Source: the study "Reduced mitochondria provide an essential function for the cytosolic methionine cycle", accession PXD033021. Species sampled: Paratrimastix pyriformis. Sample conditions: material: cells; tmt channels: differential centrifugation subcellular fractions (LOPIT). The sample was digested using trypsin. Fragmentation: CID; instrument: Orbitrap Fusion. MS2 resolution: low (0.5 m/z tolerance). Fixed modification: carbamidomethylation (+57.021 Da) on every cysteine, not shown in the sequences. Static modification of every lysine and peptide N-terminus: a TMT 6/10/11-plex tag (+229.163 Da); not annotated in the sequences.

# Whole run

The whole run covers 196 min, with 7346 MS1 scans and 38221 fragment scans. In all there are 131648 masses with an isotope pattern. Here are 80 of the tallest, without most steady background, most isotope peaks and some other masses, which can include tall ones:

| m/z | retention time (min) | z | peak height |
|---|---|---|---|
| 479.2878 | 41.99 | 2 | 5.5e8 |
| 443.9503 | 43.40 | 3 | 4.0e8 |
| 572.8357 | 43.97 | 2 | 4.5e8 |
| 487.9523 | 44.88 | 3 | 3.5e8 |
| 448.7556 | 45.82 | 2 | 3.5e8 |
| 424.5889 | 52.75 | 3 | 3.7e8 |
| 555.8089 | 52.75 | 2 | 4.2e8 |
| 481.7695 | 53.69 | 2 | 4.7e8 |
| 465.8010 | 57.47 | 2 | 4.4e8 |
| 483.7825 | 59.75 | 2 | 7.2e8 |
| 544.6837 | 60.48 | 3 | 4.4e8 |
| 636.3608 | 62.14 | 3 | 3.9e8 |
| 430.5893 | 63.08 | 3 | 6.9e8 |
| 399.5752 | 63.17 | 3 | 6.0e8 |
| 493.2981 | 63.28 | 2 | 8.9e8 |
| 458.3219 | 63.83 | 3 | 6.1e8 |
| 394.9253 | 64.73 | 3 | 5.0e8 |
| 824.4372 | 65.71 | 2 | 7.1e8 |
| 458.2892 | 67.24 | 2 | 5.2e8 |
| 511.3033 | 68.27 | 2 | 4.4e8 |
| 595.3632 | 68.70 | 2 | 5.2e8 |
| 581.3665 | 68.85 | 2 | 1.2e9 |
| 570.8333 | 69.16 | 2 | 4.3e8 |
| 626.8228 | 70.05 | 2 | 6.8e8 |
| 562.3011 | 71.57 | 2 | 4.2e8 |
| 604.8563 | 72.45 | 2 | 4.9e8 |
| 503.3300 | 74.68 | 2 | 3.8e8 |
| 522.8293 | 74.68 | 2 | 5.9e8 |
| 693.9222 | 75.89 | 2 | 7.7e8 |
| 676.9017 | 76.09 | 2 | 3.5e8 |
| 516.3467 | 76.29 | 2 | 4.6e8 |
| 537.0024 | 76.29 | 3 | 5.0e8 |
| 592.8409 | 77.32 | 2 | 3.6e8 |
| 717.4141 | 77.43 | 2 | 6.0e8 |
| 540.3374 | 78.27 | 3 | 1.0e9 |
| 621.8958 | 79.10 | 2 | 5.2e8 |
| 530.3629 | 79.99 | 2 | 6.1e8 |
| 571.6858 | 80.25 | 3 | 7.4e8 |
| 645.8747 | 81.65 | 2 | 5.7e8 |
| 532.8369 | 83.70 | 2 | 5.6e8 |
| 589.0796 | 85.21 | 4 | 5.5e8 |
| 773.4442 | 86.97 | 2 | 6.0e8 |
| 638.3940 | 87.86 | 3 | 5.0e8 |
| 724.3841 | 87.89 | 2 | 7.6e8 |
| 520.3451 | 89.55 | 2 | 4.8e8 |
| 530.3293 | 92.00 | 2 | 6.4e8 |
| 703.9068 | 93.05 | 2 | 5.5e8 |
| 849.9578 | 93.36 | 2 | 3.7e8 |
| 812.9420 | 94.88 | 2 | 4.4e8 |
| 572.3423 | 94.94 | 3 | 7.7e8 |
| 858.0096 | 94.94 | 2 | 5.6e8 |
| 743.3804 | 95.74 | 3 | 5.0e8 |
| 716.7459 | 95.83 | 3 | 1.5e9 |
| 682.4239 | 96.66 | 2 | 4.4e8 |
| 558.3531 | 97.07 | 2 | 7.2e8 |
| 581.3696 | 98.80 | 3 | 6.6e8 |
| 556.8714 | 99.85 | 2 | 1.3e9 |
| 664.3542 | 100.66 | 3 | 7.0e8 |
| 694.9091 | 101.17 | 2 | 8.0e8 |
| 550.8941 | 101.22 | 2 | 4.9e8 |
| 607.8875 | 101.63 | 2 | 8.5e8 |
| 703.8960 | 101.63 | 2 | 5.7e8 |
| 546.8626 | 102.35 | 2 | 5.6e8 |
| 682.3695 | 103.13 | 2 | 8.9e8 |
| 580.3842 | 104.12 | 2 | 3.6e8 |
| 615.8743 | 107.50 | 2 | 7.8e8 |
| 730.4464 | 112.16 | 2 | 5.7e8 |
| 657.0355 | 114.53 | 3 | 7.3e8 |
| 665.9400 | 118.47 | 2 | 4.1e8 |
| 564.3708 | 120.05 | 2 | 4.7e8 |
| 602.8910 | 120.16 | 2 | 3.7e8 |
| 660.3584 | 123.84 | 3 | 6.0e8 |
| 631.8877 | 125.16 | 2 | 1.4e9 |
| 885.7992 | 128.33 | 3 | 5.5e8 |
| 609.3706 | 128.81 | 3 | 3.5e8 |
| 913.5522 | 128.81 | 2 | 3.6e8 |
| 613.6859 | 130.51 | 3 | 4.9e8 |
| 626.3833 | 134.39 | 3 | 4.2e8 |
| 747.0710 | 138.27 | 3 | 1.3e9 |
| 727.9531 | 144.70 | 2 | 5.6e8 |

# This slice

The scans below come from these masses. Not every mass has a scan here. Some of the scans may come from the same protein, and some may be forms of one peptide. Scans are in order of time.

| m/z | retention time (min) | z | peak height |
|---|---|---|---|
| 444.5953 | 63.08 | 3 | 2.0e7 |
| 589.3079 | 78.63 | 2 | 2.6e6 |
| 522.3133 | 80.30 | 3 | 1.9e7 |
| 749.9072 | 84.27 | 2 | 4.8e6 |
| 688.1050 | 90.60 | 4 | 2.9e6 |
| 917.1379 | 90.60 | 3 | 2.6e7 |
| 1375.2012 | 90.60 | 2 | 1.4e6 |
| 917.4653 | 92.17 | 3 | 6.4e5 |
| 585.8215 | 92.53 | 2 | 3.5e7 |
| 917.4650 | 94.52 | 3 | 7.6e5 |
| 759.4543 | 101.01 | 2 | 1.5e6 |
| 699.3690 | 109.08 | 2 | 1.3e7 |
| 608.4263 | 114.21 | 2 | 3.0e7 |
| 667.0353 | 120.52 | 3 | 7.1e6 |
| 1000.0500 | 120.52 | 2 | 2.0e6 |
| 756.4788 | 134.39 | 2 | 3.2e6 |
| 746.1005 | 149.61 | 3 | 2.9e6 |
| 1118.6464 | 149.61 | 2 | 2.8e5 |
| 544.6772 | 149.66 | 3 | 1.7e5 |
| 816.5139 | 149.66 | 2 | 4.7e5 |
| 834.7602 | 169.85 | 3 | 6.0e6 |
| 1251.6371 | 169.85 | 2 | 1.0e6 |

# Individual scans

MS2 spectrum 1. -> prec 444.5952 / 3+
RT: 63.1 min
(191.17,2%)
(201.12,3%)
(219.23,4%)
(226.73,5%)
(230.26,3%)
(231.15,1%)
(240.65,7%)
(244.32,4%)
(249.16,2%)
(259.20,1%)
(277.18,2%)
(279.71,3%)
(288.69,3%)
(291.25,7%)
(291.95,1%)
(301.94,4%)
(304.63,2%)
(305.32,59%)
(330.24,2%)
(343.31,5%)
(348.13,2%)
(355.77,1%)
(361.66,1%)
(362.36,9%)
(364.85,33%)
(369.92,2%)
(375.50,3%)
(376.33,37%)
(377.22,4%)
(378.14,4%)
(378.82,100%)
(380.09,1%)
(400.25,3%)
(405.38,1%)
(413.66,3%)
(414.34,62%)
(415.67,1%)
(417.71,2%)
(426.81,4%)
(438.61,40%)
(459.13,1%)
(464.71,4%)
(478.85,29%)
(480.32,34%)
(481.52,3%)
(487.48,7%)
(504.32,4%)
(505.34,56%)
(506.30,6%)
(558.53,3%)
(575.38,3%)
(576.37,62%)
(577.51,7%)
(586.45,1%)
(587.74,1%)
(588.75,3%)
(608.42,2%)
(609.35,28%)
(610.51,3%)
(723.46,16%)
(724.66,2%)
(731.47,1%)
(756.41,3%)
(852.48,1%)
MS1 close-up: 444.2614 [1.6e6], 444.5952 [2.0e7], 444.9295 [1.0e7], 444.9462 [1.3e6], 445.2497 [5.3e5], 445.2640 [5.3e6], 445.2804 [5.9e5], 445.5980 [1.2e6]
Interpreted peaks: y_1+ +K (376.33), y_2+ +E (505.34), y_3+ +A (576.37), y_3++ (288.69), y_4+ +F (723.46), y_4++ (362.36), y_5+ +E (852.48), y_5++ (426.81), b_1+ +L (343.31), b_2+ +H (480.32), b_2++ (240.65), b_3+ +E (609.35), b_3++ (305.32), b_4+ +F (756.41), b_4++ (378.82), b_5++ +A (414.34), b_6++ +E (478.85), parent-H2O+++ (438.61), y_1+ iso1 (377.22), b_2+ iso1 (481.52), y_2+ iso1 (506.30), y_3+ iso1 (577.51), b_3+ iso1 (610.51)
Peptide call: LHEFAEK, 99%
Source protein: Adenylate kinase (PAPYR_6951, A0ABQ8UE67)

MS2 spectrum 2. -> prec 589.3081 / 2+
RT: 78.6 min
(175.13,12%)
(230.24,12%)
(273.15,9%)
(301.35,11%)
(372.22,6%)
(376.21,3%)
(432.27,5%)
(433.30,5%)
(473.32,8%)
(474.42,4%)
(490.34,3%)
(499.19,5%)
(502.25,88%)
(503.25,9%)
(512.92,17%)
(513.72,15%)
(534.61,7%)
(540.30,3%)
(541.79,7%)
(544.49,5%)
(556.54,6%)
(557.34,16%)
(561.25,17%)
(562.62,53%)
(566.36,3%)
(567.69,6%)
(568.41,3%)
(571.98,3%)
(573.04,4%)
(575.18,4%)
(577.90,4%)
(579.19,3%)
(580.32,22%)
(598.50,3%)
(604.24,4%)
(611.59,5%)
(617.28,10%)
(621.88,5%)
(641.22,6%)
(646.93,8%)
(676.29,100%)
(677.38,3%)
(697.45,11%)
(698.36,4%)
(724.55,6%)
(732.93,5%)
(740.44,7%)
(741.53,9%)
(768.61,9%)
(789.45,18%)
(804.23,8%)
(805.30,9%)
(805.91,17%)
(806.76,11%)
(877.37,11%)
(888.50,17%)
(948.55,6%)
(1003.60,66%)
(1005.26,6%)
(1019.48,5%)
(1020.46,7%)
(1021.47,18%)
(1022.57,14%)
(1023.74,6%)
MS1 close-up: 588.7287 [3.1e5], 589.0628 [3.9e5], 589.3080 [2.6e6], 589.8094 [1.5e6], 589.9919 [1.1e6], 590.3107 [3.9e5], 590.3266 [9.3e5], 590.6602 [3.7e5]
Interpreted peaks: y_1+ +R (175.13), y_4+ +LVD (502.25), y_5+ +D (617.28), y_7+ +ME (877.37), b_1+ +A (301.35), b_2+ +M (432.27), b_3+ +E (561.25), b_4+ +D (676.29), b_5+ +L (789.45), b_6+ +V (888.50), b_7+ +D (1003.60), y_3-NH3+ (372.22), y_2-NH3+ or a_1+ (273.15), parent-H2O++ (580.32), y_4+ iso1 (503.25), b_4+ iso1 (677.38)
Peptide call: AMEDLVDR, 99%
Source protein: Aldose reductase B (PAPYR_4129, A0ABQ8UNY3)

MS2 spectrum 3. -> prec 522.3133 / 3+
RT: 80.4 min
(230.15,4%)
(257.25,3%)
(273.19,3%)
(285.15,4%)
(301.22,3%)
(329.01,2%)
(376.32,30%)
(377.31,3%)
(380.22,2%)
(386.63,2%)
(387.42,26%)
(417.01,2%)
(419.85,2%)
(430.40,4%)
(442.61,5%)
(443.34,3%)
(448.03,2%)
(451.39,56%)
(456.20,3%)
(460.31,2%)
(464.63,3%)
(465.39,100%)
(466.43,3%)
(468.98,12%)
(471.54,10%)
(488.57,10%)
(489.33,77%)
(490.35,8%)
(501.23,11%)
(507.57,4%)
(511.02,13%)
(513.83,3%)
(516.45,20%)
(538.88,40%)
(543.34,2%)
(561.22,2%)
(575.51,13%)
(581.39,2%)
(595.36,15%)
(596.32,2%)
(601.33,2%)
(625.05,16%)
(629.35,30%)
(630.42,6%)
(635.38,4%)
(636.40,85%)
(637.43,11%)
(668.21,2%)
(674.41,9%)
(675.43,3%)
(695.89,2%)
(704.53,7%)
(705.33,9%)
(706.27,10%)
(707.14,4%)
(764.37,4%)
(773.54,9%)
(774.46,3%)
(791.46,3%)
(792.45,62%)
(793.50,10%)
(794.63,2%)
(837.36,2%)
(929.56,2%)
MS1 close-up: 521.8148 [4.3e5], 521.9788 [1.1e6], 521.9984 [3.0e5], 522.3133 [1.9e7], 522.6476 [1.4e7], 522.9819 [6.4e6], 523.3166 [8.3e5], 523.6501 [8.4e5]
Interpreted peaks: y_1+ +K (376.32), y_2+ +L (489.33), y_3+ +F (636.40), y_4+ +H (773.54), y_4++ (387.42), y_5++ +Y (468.98), b_2+ +TV (430.40), b_3+ +A (501.23), b_4+ +Q (629.35), b_5+ +Y (792.45), b_6+ +H (929.56), b_6++ (465.39), b_7++ +F (538.88), b_8++ +L (595.36), parent-H2O+++ (516.45), y_1+ iso1 (377.31), y_2+ iso1 (490.35), b_4+ iso1 (630.42), y_3+ iso1 (637.43), b_5+ iso1 (793.50)
Peptide call: TVAQYHFLK, 99%
Source protein: Adenylate kinase (PAPYR_6951, A0ABQ8UE67)

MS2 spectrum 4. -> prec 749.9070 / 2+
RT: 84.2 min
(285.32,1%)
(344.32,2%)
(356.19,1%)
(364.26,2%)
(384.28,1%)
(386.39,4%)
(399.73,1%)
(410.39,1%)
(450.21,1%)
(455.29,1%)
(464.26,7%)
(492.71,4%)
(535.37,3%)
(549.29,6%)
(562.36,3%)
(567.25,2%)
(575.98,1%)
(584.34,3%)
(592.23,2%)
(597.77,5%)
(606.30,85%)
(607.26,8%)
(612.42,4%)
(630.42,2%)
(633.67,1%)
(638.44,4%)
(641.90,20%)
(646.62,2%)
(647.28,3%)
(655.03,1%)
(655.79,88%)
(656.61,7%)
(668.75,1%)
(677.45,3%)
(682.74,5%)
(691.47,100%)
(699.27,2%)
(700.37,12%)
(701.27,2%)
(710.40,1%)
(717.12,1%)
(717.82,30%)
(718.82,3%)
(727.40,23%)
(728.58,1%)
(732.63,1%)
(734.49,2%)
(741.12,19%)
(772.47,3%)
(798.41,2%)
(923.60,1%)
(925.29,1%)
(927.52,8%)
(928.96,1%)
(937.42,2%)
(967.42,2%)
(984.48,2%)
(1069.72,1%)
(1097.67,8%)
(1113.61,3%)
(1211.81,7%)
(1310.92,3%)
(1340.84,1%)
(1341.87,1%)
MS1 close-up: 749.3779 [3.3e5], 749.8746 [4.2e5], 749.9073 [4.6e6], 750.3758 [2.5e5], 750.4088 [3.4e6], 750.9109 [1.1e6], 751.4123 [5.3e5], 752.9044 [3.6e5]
Interpreted peaks: y_8+ (772.47), y_11+ +PED (1113.61), b_1+ +R (386.39), b_3+ +PE (612.42), b_4+ +D (727.40), b_6+ +AE (927.52), b_6++ (464.26), b_8+ +GL (1097.67), b_9+ +N (1211.81), b_9++ (606.30), b_10+ +V (1310.92), b_10++ (655.79), b_11++ +A (691.47), a_3+ (584.34), parent-H2O++ (741.12), b_4+ iso1 (728.58)
Peptide call: RPEDAEGLNVAV, 99%
Source protein: V-type proton ATPase subunit H (PAPYR_4911, A0ABQ8UIR4)

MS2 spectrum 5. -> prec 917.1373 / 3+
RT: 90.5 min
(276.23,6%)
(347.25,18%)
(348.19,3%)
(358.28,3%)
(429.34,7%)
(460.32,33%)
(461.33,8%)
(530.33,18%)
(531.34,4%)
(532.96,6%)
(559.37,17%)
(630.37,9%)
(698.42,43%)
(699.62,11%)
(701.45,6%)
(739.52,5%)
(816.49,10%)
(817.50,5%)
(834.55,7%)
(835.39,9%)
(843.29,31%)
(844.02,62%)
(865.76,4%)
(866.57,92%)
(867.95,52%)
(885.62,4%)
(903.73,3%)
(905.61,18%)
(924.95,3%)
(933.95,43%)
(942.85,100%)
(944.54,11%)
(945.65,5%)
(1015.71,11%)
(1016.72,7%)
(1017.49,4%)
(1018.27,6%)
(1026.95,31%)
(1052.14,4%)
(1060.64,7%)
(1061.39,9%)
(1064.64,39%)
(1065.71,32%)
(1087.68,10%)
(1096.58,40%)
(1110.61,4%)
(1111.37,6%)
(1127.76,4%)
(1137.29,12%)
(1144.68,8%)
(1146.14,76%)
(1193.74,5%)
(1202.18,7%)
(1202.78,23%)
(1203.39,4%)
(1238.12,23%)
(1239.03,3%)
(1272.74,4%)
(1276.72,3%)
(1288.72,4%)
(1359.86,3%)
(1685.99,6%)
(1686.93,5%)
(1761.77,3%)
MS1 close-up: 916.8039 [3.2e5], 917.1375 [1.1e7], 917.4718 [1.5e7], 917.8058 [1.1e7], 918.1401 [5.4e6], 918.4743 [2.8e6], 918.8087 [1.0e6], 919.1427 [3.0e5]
Interpreted peaks: y_2+ +TR (276.23), y_3+ +A (347.25), y_4+ +L (460.32), y_5+ +V (559.37), y_6+ +A (630.37), y_7+ +A (701.45), y_8+ +D (816.49), y_9+ +Q (944.54), y_10+ +A (1015.71), y_12+ +QE (1272.74), y_13+ +S (1359.86), y_16++ +PDN (843.29), y_18++ +PT (942.85), y_20++ +PA (1026.95), y_22++ +PA (1110.61), b_1+ +Q (358.28), b_2+ +A (429.34), b_3+ +T (530.33), b_5+ +PA (698.42), b_7+ +PA (866.57), b_9+ +PT (1064.64), b_11+ +PD (1276.72), b_13++ +NS (739.52), b_15++ +QE (867.95), b_16++ +A (903.73), b_19++ +QDA (1060.64), b_22++ +AVL (1202.18), b_23++ +A (1238.12), y_16-H2O++ (834.55), y_11+ or b_10-NH3+ (1144.68), y_4+ iso1 (461.33), b_3+ iso1 (531.34), b_5+ iso1 (699.62), y_8+ iso1 (817.50), y_10+ iso1 (1016.72), b_9+ iso1 (1065.71)
Peptide call: QATPAPAPTPDNSQEAQDAAVLATR, 99%
Source protein: V-type proton ATPase subunit H (PAPYR_4911, A0ABQ8UIR4)

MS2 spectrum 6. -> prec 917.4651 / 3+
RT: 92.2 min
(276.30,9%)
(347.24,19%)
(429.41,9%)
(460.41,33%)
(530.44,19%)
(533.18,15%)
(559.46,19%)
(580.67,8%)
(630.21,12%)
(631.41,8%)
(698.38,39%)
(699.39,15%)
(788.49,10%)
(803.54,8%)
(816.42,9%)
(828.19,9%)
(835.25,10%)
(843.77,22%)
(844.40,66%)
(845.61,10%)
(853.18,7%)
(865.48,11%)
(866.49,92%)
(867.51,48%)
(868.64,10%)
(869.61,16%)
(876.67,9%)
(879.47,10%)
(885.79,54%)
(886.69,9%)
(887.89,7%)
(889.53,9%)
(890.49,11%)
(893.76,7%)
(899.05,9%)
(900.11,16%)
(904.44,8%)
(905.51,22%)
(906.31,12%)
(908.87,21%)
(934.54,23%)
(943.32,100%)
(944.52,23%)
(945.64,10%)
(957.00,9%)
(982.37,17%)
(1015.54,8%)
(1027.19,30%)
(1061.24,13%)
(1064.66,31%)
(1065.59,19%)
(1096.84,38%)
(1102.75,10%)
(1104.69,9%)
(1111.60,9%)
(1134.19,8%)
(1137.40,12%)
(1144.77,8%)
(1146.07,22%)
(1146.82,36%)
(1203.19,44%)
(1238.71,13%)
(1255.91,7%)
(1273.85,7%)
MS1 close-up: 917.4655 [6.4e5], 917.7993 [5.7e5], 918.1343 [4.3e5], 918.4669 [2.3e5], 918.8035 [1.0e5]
Interpreted peaks: y_2+ +TR (276.30), y_3+ +A (347.24), y_4+ +L (460.41), y_5+ +V (559.46), y_8+ +DAA (816.42), y_10+ +AQ (1015.54), y_11+ +E (1144.77), y_12+ +Q[Deamidated] (1273.85), y_18++ (943.32), y_20++ +PA (1027.19), b_2+ +QA (429.41), b_3+ +T (530.44), b_5+ +PA (698.38), b_7+ +PA (866.49), b_9+ +PT (1064.66), b_19++ (1061.24), b_20++ +A (1096.84), b_21++ +V (1146.07), b_5+ iso1 (699.39), b_7+ iso1 (867.51), b_9+ iso1 (1065.59)
Peptide call: QATPAPAPTPDNSQ[Deamidated]EAQDAAVLATR, 45% or QATPAPAPTPDN[Deamidated]SQEAQDAAVLATR, 45%
Source protein: V-type proton ATPase subunit H (PAPYR_4911, A0ABQ8UIR4)

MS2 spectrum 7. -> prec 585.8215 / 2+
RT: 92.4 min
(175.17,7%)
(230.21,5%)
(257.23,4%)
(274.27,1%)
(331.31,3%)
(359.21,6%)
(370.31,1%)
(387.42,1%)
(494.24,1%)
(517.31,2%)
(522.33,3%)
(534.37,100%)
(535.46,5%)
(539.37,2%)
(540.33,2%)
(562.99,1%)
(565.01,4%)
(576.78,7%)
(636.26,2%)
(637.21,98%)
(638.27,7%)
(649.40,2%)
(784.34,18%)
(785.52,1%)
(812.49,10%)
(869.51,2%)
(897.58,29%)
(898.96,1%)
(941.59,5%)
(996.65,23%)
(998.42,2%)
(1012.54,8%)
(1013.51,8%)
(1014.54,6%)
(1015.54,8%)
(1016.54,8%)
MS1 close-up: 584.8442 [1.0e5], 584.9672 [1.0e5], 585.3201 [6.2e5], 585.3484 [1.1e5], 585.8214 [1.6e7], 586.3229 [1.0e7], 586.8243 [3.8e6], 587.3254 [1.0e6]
Interpreted peaks: y_1+ +R (175.17), y_2+ +V (274.27), y_4+ +FI (534.37), y_5+ +D (649.40), y_6+ +Y (812.49), b_1+ +E (359.21), b_2+ +Y (522.33), b_3+ +D (637.21), b_4+ +F (784.34), b_5+ +I (897.58), b_6+ +V (996.65), y_2-NH3+ (257.23), a_1+ (331.31), parent-H2O++ (576.78), y_4+ iso1 (535.46), b_3+ iso1 (638.27), b_4+ iso1 (785.52)
Peptide call: EYDFIVR, 99%
Source protein: V-type proton ATPase subunit H (PAPYR_4911, A0ABQ8UIR4)

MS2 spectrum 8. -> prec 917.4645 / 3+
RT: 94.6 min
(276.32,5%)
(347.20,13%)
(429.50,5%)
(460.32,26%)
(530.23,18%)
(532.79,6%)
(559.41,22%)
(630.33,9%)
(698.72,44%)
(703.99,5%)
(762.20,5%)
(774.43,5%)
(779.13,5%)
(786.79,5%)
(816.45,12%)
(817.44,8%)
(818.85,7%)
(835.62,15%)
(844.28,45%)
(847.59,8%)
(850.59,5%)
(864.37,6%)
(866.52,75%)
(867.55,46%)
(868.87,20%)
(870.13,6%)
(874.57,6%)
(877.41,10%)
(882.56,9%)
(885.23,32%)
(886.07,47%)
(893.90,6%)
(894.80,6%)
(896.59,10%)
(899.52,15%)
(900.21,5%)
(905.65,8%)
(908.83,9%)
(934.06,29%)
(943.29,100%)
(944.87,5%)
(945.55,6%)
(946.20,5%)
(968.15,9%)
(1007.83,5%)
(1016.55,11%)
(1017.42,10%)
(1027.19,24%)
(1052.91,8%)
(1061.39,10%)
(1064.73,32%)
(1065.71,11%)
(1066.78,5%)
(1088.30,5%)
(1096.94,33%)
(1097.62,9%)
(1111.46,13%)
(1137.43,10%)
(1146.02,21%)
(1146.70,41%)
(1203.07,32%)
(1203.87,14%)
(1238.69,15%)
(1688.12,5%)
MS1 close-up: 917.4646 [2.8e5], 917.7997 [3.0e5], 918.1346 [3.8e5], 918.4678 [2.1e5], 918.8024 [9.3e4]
Against scan 5, this peptide measures about 0.98 Da heavier. The peaks in common include scan 5's y_2+, y_3+, y_4+, y_5+, y_6+, y_8+, y_18++ and y_20++.
Interpreted peaks: y_2+ +TR (276.32), y_3+ +A (347.20), y_4+ +L (460.32), y_5+ +V (559.41), y_6+ +A (630.33), y_8+ +DA (816.45), y_10+ +AQ[Deamidated] (1016.55), y_16++ (844.28), y_18++ +PT (943.29), y_20++ +PA (1027.19), y_22++ +PA (1111.46), b_3+ +QAT (530.23), b_7+ (866.52), b_9+ +PT (1064.73), b_9++ (532.79), b_17++ (968.15), b_19++ +DA (1061.39), b_20++ +A (1096.94), b_21++ +V (1146.02), b_22++ +L (1203.07), y_18-H2O++ (934.06), y_8+ iso1 (817.44), b_7+ iso1 (867.55), b_9+ iso1 (1065.71)
Peptide call: QATPAPAPTPDNSQEAQ[Deamidated]DAAVLATR, 65% or QATPAPAPTPDN[Deamidated]SQEAQDAAVLATR, 15% or QATPAPAPTPDNSQ[Deamidated]EAQDAAVLATR, 10%
Source protein: V-type proton ATPase subunit H (PAPYR_4911, A0ABQ8UIR4)

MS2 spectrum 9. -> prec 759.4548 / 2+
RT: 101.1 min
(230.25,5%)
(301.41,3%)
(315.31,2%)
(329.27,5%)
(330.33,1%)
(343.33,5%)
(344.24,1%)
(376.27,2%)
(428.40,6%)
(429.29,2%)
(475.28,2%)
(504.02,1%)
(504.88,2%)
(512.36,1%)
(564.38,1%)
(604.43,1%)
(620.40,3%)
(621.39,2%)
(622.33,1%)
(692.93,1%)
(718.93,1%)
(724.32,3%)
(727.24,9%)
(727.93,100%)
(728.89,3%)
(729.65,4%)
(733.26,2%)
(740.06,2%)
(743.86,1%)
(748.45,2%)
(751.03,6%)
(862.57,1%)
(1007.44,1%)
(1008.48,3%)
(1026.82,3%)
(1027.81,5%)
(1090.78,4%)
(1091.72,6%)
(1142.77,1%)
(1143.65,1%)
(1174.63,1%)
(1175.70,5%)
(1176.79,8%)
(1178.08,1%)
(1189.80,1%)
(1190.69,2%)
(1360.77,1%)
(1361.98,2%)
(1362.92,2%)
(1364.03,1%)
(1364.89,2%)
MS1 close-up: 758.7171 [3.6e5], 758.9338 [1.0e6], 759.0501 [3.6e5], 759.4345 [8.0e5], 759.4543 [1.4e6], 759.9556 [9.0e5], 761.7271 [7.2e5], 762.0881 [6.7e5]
Interpreted peaks: y_4+ (733.26), y_7+ +PM[Oxidation]L (1090.78), b_1+ +V (329.27), b_2+ +V (428.40), a_1+ (301.41), b_2+ iso1 (429.29)
Peptide call: VVPM[Oxidation]LEEVK, 90%
Source protein: Adenylate kinase (PAPYR_6951, A0ABQ8UE67)

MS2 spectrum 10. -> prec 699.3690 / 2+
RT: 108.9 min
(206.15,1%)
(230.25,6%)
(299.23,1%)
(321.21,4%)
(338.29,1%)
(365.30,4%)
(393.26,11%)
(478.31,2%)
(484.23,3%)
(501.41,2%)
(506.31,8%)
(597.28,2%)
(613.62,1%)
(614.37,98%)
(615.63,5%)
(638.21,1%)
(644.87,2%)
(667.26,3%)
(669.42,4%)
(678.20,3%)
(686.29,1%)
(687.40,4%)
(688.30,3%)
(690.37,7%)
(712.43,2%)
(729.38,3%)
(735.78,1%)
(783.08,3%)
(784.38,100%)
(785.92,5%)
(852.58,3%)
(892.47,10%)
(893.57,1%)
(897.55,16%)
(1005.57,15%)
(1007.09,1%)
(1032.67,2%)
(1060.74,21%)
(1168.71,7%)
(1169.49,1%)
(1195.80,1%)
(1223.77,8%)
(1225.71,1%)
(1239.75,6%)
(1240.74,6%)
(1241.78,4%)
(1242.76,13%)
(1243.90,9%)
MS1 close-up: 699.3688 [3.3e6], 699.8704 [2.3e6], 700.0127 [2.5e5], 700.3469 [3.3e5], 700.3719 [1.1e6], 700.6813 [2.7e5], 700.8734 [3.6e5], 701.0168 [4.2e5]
Interpreted peaks: y_2+ +YR (338.29), y_3+ +Y (501.41), y_4+ +L (614.37), y_5+ +D (729.38), y_6+ +Y (892.47), y_7+ +I (1005.57), b_1+ +Y (393.26), b_2+ +I (506.31), b_3+ +Y (669.42), b_4+ +D (784.38), b_5+ +L (897.55), b_6+ +Y (1060.74), b_7+ +Y (1223.77), y_2-NH3+ (321.21), y_3-NH3+ (484.23), y_4-NH3+ (597.28), y_5-NH3+ (712.43), a_1+ (365.30), a_2+ (478.31), parent-H2O++ (690.37), y_6+ iso1 (893.57)
Peptide call: YIYDLYYR, 99%
Source protein: G10 protein (PAPYR_7700, A0ABQ8UCG4)

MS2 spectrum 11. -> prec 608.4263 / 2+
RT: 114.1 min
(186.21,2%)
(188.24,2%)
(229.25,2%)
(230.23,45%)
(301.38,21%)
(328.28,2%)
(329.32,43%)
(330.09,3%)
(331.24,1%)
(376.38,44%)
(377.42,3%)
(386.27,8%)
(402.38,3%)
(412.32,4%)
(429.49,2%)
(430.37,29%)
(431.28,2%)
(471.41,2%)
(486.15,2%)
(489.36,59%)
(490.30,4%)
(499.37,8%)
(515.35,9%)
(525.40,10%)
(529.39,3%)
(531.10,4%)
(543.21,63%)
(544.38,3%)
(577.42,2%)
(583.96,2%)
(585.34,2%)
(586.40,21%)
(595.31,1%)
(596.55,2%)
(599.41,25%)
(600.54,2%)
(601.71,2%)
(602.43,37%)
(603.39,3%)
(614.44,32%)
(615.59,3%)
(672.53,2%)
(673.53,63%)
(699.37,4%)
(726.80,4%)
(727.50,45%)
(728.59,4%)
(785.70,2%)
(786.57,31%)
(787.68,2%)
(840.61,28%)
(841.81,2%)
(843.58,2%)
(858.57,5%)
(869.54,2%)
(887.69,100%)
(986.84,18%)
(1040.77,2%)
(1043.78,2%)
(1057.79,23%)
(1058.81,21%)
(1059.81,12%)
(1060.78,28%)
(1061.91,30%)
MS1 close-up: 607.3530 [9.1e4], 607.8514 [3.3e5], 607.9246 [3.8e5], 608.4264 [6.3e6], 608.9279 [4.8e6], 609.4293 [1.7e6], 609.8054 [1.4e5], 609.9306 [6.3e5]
Interpreted peaks: y_1+ +K (376.38), y_2+ +L (489.36), y_3+ +I (602.43), y_4+ +A (673.53), y_5+ +L (786.57), y_6+ +T (887.69), b_1+ +V (329.32), b_2+ +T (430.37), b_3+ +L (543.21), b_4+ +A (614.44), b_5+ +I (727.50), b_6+ +L (840.61), b_2-H2O+ (412.32), b_3-H2O+ (525.40), a_1+ (301.38), a_2+ (402.38), a_3+ (515.35), a_4+ (586.40), parent-H2O++ (599.41), y_1+ iso1 (377.42), b_2+ iso1 (431.28), y_2+ iso1 (490.30), b_3+ iso1 (544.38), y_3+ iso1 (603.39), b_4+ iso1 (615.59), b_5+ iso1 (728.59), y_5+ iso1 (787.68), b_6+ iso1 (841.81)
Peptide call: VTLAILK, 50% or VTLALLK, 50%
Source protein: V-type proton ATPase subunit H (PAPYR_4911, A0ABQ8UIR4)

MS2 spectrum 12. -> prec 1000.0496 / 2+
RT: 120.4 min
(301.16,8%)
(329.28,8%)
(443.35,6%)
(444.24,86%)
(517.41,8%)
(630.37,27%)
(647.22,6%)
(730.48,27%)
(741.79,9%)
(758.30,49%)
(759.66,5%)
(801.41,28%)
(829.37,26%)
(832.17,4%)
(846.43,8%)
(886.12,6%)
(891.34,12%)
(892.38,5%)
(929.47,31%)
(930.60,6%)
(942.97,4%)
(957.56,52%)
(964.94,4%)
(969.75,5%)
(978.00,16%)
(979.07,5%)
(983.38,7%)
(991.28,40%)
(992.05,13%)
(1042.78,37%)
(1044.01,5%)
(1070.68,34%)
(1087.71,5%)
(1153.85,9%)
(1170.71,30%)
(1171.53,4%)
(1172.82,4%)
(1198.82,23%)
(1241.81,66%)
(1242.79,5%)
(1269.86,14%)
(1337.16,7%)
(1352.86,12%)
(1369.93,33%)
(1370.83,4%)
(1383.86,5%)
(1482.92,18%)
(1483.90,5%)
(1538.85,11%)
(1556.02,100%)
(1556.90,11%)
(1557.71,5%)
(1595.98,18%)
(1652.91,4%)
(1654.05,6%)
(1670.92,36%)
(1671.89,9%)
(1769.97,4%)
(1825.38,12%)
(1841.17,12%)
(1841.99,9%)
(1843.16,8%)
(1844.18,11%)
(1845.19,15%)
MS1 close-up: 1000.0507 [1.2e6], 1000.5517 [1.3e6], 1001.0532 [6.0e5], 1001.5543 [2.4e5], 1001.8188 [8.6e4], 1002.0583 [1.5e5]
Interpreted peaks: y_4+ (517.41), y_6+ +NV (730.48), y_8+ +QA (929.47), y_9+ +L (1042.78), y_10+ +Q (1170.71), y_11+ +A (1241.81), y_12+ +Q (1369.93), y_13+ +W (1556.02), y_14+ +D (1670.92), b_1+ +V (329.28), b_2+ +D (444.24), b_3+ +W (630.37), b_4+ +Q (758.30), b_5+ +A (829.37), b_6+ +Q (957.56), b_7+ +L (1070.68), b_8+ +Q (1198.82), b_9+ +A (1269.86), b_10+ +N (1383.86), b_11+ +V (1482.92), b_12+ +L (1595.98), y_12-NH3+ (1352.86), y_13-NH3+ (1538.85), y_14-H2O+ (1652.91), y_14-NH3+ (1654.05), a_1+ (301.16), y_7+ or a_5+ (801.41), parent-H2O++ (991.28), y_8+ iso1 (930.60), y_10+ iso1 (1171.53), y_11+ iso1 (1242.79), y_12+ iso1 (1370.83), b_11+ iso1 (1483.90), y_13+ iso1 (1556.90), y_14+ iso1 (1671.89)
Peptide call: VDWQAQLQANVLTQR, 99%
Source protein: V-type proton ATPase subunit H (PAPYR_4911, A0ABQ8UIR4)

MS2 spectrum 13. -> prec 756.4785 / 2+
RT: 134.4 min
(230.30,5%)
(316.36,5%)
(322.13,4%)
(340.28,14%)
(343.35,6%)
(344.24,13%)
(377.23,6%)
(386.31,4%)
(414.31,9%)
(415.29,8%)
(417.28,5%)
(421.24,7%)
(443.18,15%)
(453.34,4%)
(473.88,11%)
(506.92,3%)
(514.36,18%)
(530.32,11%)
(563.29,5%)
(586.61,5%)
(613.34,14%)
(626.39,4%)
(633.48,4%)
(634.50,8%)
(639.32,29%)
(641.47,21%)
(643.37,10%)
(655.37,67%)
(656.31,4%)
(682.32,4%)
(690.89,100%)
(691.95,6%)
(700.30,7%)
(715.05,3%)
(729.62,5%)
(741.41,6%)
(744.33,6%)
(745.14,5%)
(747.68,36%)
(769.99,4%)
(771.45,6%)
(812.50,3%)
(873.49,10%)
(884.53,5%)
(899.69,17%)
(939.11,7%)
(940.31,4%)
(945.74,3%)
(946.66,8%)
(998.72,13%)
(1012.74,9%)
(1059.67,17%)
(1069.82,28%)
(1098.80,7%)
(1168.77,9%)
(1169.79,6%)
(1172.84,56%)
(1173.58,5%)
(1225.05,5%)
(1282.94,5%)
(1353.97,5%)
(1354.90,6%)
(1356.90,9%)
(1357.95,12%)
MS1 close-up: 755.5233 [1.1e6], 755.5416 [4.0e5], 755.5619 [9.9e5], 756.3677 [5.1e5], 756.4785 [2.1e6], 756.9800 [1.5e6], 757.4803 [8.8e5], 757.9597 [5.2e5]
Interpreted peaks: y_6+ (741.41), y_7+ +A (812.50), y_8+ +S (899.69), y_9+ +V (998.72), y_10+ +A (1069.82), y_11+ +V (1168.77), b_1+ +N (344.24), b_2+ +V (443.18), b_3+ +A (514.36), b_4+ +V (613.34), b_5+ +S (700.30), b_6+ +A (771.45), b_7+ +L (884.53), b_8+ +Q (1012.74), b_5-H2O+ (682.32), a_1+ (316.36), parent-H2O++ (747.68), y_11+ iso1 (1169.79)
Peptide call: NVAVSALQIVLR, 99%
Source protein: V-type proton ATPase subunit H (PAPYR_4911, A0ABQ8UIR4)

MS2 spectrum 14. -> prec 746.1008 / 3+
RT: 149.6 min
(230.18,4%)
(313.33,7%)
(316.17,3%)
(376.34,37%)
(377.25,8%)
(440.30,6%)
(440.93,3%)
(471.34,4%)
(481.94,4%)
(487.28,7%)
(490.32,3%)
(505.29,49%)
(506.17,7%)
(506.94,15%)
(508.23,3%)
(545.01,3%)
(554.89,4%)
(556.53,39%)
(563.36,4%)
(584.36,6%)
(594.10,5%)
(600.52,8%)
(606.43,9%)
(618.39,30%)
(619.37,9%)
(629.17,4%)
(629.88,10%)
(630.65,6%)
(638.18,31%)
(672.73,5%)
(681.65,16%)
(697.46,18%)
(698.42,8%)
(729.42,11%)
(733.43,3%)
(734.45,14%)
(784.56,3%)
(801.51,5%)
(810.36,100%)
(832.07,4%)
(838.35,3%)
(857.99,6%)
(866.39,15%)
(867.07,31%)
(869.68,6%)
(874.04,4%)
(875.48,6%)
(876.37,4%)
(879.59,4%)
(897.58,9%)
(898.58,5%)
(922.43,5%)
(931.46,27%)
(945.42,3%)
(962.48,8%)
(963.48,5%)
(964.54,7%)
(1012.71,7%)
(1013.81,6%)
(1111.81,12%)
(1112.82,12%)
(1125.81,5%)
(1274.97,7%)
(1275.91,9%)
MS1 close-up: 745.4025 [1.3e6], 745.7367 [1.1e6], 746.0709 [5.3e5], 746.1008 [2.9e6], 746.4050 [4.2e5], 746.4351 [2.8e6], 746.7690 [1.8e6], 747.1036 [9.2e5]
Interpreted peaks: y_1+ +K (376.34), y_2+ +E (505.29), y_3+ +L (618.39), y_5+ +QE (875.48), y_6+ +S (962.48), y_6++ (481.94), y_7++ +Y (563.36), b_3+ +VAA (471.34), b_4+ +L (584.36), b_5+ +I (697.46), b_6+ +S (784.56), b_7+ +I (897.58), b_8+ +D (1012.71), b_8++ (506.94), b_9+ +V (1111.81), b_9++ (556.53), b_10++ +Y (638.18), b_11++ +S (681.65), b_13++ +QE (810.36), b_14++ +L (866.39), b_15++ +E (931.46), y_2-H2O+ (487.28), y_4-H2O+ (729.42), b_7-H2O+ (879.59), y_1+ iso1 (377.25), y_2+ iso1 (506.17), y_3+ iso1 (619.37), b_5+ iso1 (698.42), y_5+ iso1 (876.37), b_7+ iso1 (898.58), y_6+ iso1 (963.48), b_8+ iso1 (1013.81)
Peptide call: VAALISIDVYSQELEK, 99%
Source protein: V-type proton ATPase subunit H (PAPYR_4911, A0ABQ8UIR4)

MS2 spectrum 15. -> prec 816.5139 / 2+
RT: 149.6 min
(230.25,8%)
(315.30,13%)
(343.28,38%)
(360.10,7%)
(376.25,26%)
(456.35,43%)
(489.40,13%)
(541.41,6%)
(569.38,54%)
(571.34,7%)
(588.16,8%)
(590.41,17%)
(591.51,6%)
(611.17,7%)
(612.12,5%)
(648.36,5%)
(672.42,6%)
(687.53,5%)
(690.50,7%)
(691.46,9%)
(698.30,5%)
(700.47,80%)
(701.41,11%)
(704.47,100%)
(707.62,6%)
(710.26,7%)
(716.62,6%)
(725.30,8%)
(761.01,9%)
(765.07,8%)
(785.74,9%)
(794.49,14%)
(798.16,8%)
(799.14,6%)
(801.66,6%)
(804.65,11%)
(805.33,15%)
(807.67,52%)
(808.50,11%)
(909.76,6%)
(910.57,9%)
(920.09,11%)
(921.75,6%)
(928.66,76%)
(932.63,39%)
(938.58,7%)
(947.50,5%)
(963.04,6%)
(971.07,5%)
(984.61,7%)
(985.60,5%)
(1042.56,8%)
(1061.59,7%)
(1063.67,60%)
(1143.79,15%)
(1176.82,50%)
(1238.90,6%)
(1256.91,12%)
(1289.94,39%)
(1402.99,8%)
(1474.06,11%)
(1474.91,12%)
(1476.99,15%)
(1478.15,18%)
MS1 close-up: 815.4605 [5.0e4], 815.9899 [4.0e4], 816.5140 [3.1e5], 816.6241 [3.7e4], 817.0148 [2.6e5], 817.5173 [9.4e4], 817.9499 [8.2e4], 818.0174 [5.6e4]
Interpreted peaks: y_1+ +K (376.25), y_2+ +L (489.40), y_3+ +T (590.41), y_4+ +N (704.47), y_6+ +ID (932.63), y_7+ +M (1063.67), y_8+ +L (1176.82), y_9+ +L (1289.94), b_1+ +L (343.28), b_2+ +L (456.35), b_3+ +L (569.38), b_4+ +M (700.47), b_6+ +ID (928.66), b_7+ +N (1042.56), b_8+ +T (1143.79), b_9+ +L (1256.91), y_4-NH3+ (687.53), b_6-H2O+ (910.57), b_9-H2O+ (1238.90), a_1+ (315.30), a_3+ (541.41), a_4+ (672.42), parent-H2O++ (807.67), y_3+ iso1 (591.51), b_4+ iso1 (701.41)
Peptide call: LLLMIDNTLK, 99%
Source protein: V-type proton ATPase subunit H (PAPYR_4911, A0ABQ8UIR4)

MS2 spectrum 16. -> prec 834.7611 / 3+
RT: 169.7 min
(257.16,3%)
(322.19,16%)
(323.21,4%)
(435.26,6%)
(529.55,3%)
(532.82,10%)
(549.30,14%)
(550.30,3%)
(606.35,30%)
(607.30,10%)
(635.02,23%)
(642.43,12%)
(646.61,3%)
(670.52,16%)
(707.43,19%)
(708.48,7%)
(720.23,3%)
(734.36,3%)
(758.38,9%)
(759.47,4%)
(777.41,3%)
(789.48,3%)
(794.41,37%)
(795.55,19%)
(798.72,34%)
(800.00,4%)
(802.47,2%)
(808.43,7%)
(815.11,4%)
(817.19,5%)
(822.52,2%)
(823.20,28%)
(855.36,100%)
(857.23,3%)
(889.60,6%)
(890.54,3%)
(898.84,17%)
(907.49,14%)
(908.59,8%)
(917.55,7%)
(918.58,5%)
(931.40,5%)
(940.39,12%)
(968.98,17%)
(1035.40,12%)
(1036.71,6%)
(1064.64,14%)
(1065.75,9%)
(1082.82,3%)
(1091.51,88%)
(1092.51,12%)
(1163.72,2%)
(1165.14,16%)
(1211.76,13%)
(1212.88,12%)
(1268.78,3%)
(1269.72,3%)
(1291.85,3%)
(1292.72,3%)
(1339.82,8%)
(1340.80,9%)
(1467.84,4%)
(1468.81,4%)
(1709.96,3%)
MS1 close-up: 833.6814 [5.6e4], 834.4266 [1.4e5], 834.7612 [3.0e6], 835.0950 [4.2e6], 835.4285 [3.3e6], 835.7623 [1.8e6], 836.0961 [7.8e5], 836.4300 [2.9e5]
Interpreted peaks: y_2+ +FR (322.19), y_3+ +I (435.26), y_4+ +N (549.30), y_5+ +G (606.35), y_6+ +T (707.43), y_7+ +S (794.41), y_8+ +L (907.49), y_9+ +Q (1035.40), y_10+ +Q (1163.72), y_12++ +GA (646.61), y_16++ (931.40), b_4+ (642.43), b_5+ +C (802.47), b_6+ +D (917.55), b_7+ +F (1064.64), b_7++ (532.82), b_8+ +F (1211.76), b_9++ +G (635.02), b_10++ +A (670.52), b_11+ +Q (1467.84), b_11++ (734.36), b_12++ +Q (798.72), b_13++ +L (855.36), b_14++ +S (898.84), b_18++ (1091.51), y_7-NH3+ (777.41), b_12-H2O++ (789.48), y_4+ iso1 (550.30), y_5+ iso1 (607.30), y_6+ iso1 (708.48), y_7+ iso1 (795.55), y_8+ iso1 (908.59), b_6+ iso1 (918.58), b_7+ iso1 (1065.75), b_8+ iso1 (1212.88), b_11+ iso1 (1468.81)
Peptide call: IDAICDFFGAQQLSTGNIFR, 99%
Source protein: Adenylate kinase (PAPYR_6951, A0ABQ8UE67)

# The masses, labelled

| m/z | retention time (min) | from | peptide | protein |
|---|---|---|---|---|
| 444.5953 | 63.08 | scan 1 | LHEFAEK | Adenylate kinase (A0ABQ8UE67) |
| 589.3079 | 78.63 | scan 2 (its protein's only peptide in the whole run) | AMEDLVDR | Aldose reductase B (A0ABQ8UNY3) (rests on one peptide) |
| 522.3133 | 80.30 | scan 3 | TVAQYHFLK | Adenylate kinase (A0ABQ8UE67) |
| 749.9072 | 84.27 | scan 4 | RPEDAEGLNVAV | V-type proton ATPase subunit H (A0ABQ8UIR4) |
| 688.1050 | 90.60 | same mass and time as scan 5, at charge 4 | QATPAPAPTPDNSQEAQDAAVLATR | V-type proton ATPase subunit H (A0ABQ8UIR4) |
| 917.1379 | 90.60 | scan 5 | QATPAPAPTPDNSQEAQDAAVLATR | V-type proton ATPase subunit H (A0ABQ8UIR4) |
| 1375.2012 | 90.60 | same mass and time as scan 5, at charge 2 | QATPAPAPTPDNSQEAQDAAVLATR | V-type proton ATPase subunit H (A0ABQ8UIR4) |
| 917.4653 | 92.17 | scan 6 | QATPAPAPTPDNSQ[Deamidated]EAQDAAVLATR (site uncertain) | V-type proton ATPase subunit H (A0ABQ8UIR4) |
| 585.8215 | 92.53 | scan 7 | EYDFIVR | V-type proton ATPase subunit H (A0ABQ8UIR4) |
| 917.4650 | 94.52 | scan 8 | QATPAPAPTPDNSQEAQ[Deamidated]DAAVLATR (site uncertain) | V-type proton ATPase subunit H (A0ABQ8UIR4) |
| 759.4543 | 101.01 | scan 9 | VVPM[Oxidation]LEEVK | Adenylate kinase (A0ABQ8UE67) |
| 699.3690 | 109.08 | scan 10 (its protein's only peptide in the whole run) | YIYDLYYR | G10 protein (A0ABQ8UCG4) (rests on one peptide) |
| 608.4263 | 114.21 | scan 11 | VTLAILK (I or L uncertain) | V-type proton ATPase subunit H (A0ABQ8UIR4) |
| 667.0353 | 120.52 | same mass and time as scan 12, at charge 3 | VDWQAQLQANVLTQR | V-type proton ATPase subunit H (A0ABQ8UIR4) |
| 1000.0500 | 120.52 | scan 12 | VDWQAQLQANVLTQR | V-type proton ATPase subunit H (A0ABQ8UIR4) |
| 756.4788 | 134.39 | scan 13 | NVAVSALQIVLR | V-type proton ATPase subunit H (A0ABQ8UIR4) |
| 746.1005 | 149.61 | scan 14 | VAALISIDVYSQELEK | V-type proton ATPase subunit H (A0ABQ8UIR4) |
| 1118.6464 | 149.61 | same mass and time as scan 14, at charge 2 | VAALISIDVYSQELEK | V-type proton ATPase subunit H (A0ABQ8UIR4) |
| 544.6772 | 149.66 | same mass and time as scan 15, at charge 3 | LLLMIDNTLK | V-type proton ATPase subunit H (A0ABQ8UIR4) |
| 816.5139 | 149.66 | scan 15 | LLLMIDNTLK | V-type proton ATPase subunit H (A0ABQ8UIR4) |
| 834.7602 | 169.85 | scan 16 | IDAICDFFGAQQLSTGNIFR | Adenylate kinase (A0ABQ8UE67) |
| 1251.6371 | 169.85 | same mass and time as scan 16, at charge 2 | IDAICDFFGAQQLSTGNIFR | Adenylate kinase (A0ABQ8UE67) |

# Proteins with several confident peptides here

- Scans 1, 3, 9 and 16: 4 peptides of Adenylate kinase (PAPYR_6951, A0ABQ8UE67). These scans cover residues 23-42, 141-149 and 227-242 of its 276 residues.
- Scans 4, 5, 6, 7, 8, 11, 12, 13, 14 and 15: 8 peptides of V-type proton ATPase subunit H (PAPYR_4911, A0ABQ8UIR4). These scans cover residues 8-54, 87-96, 169-188, 264-270 and 319-334 of its 478 residues.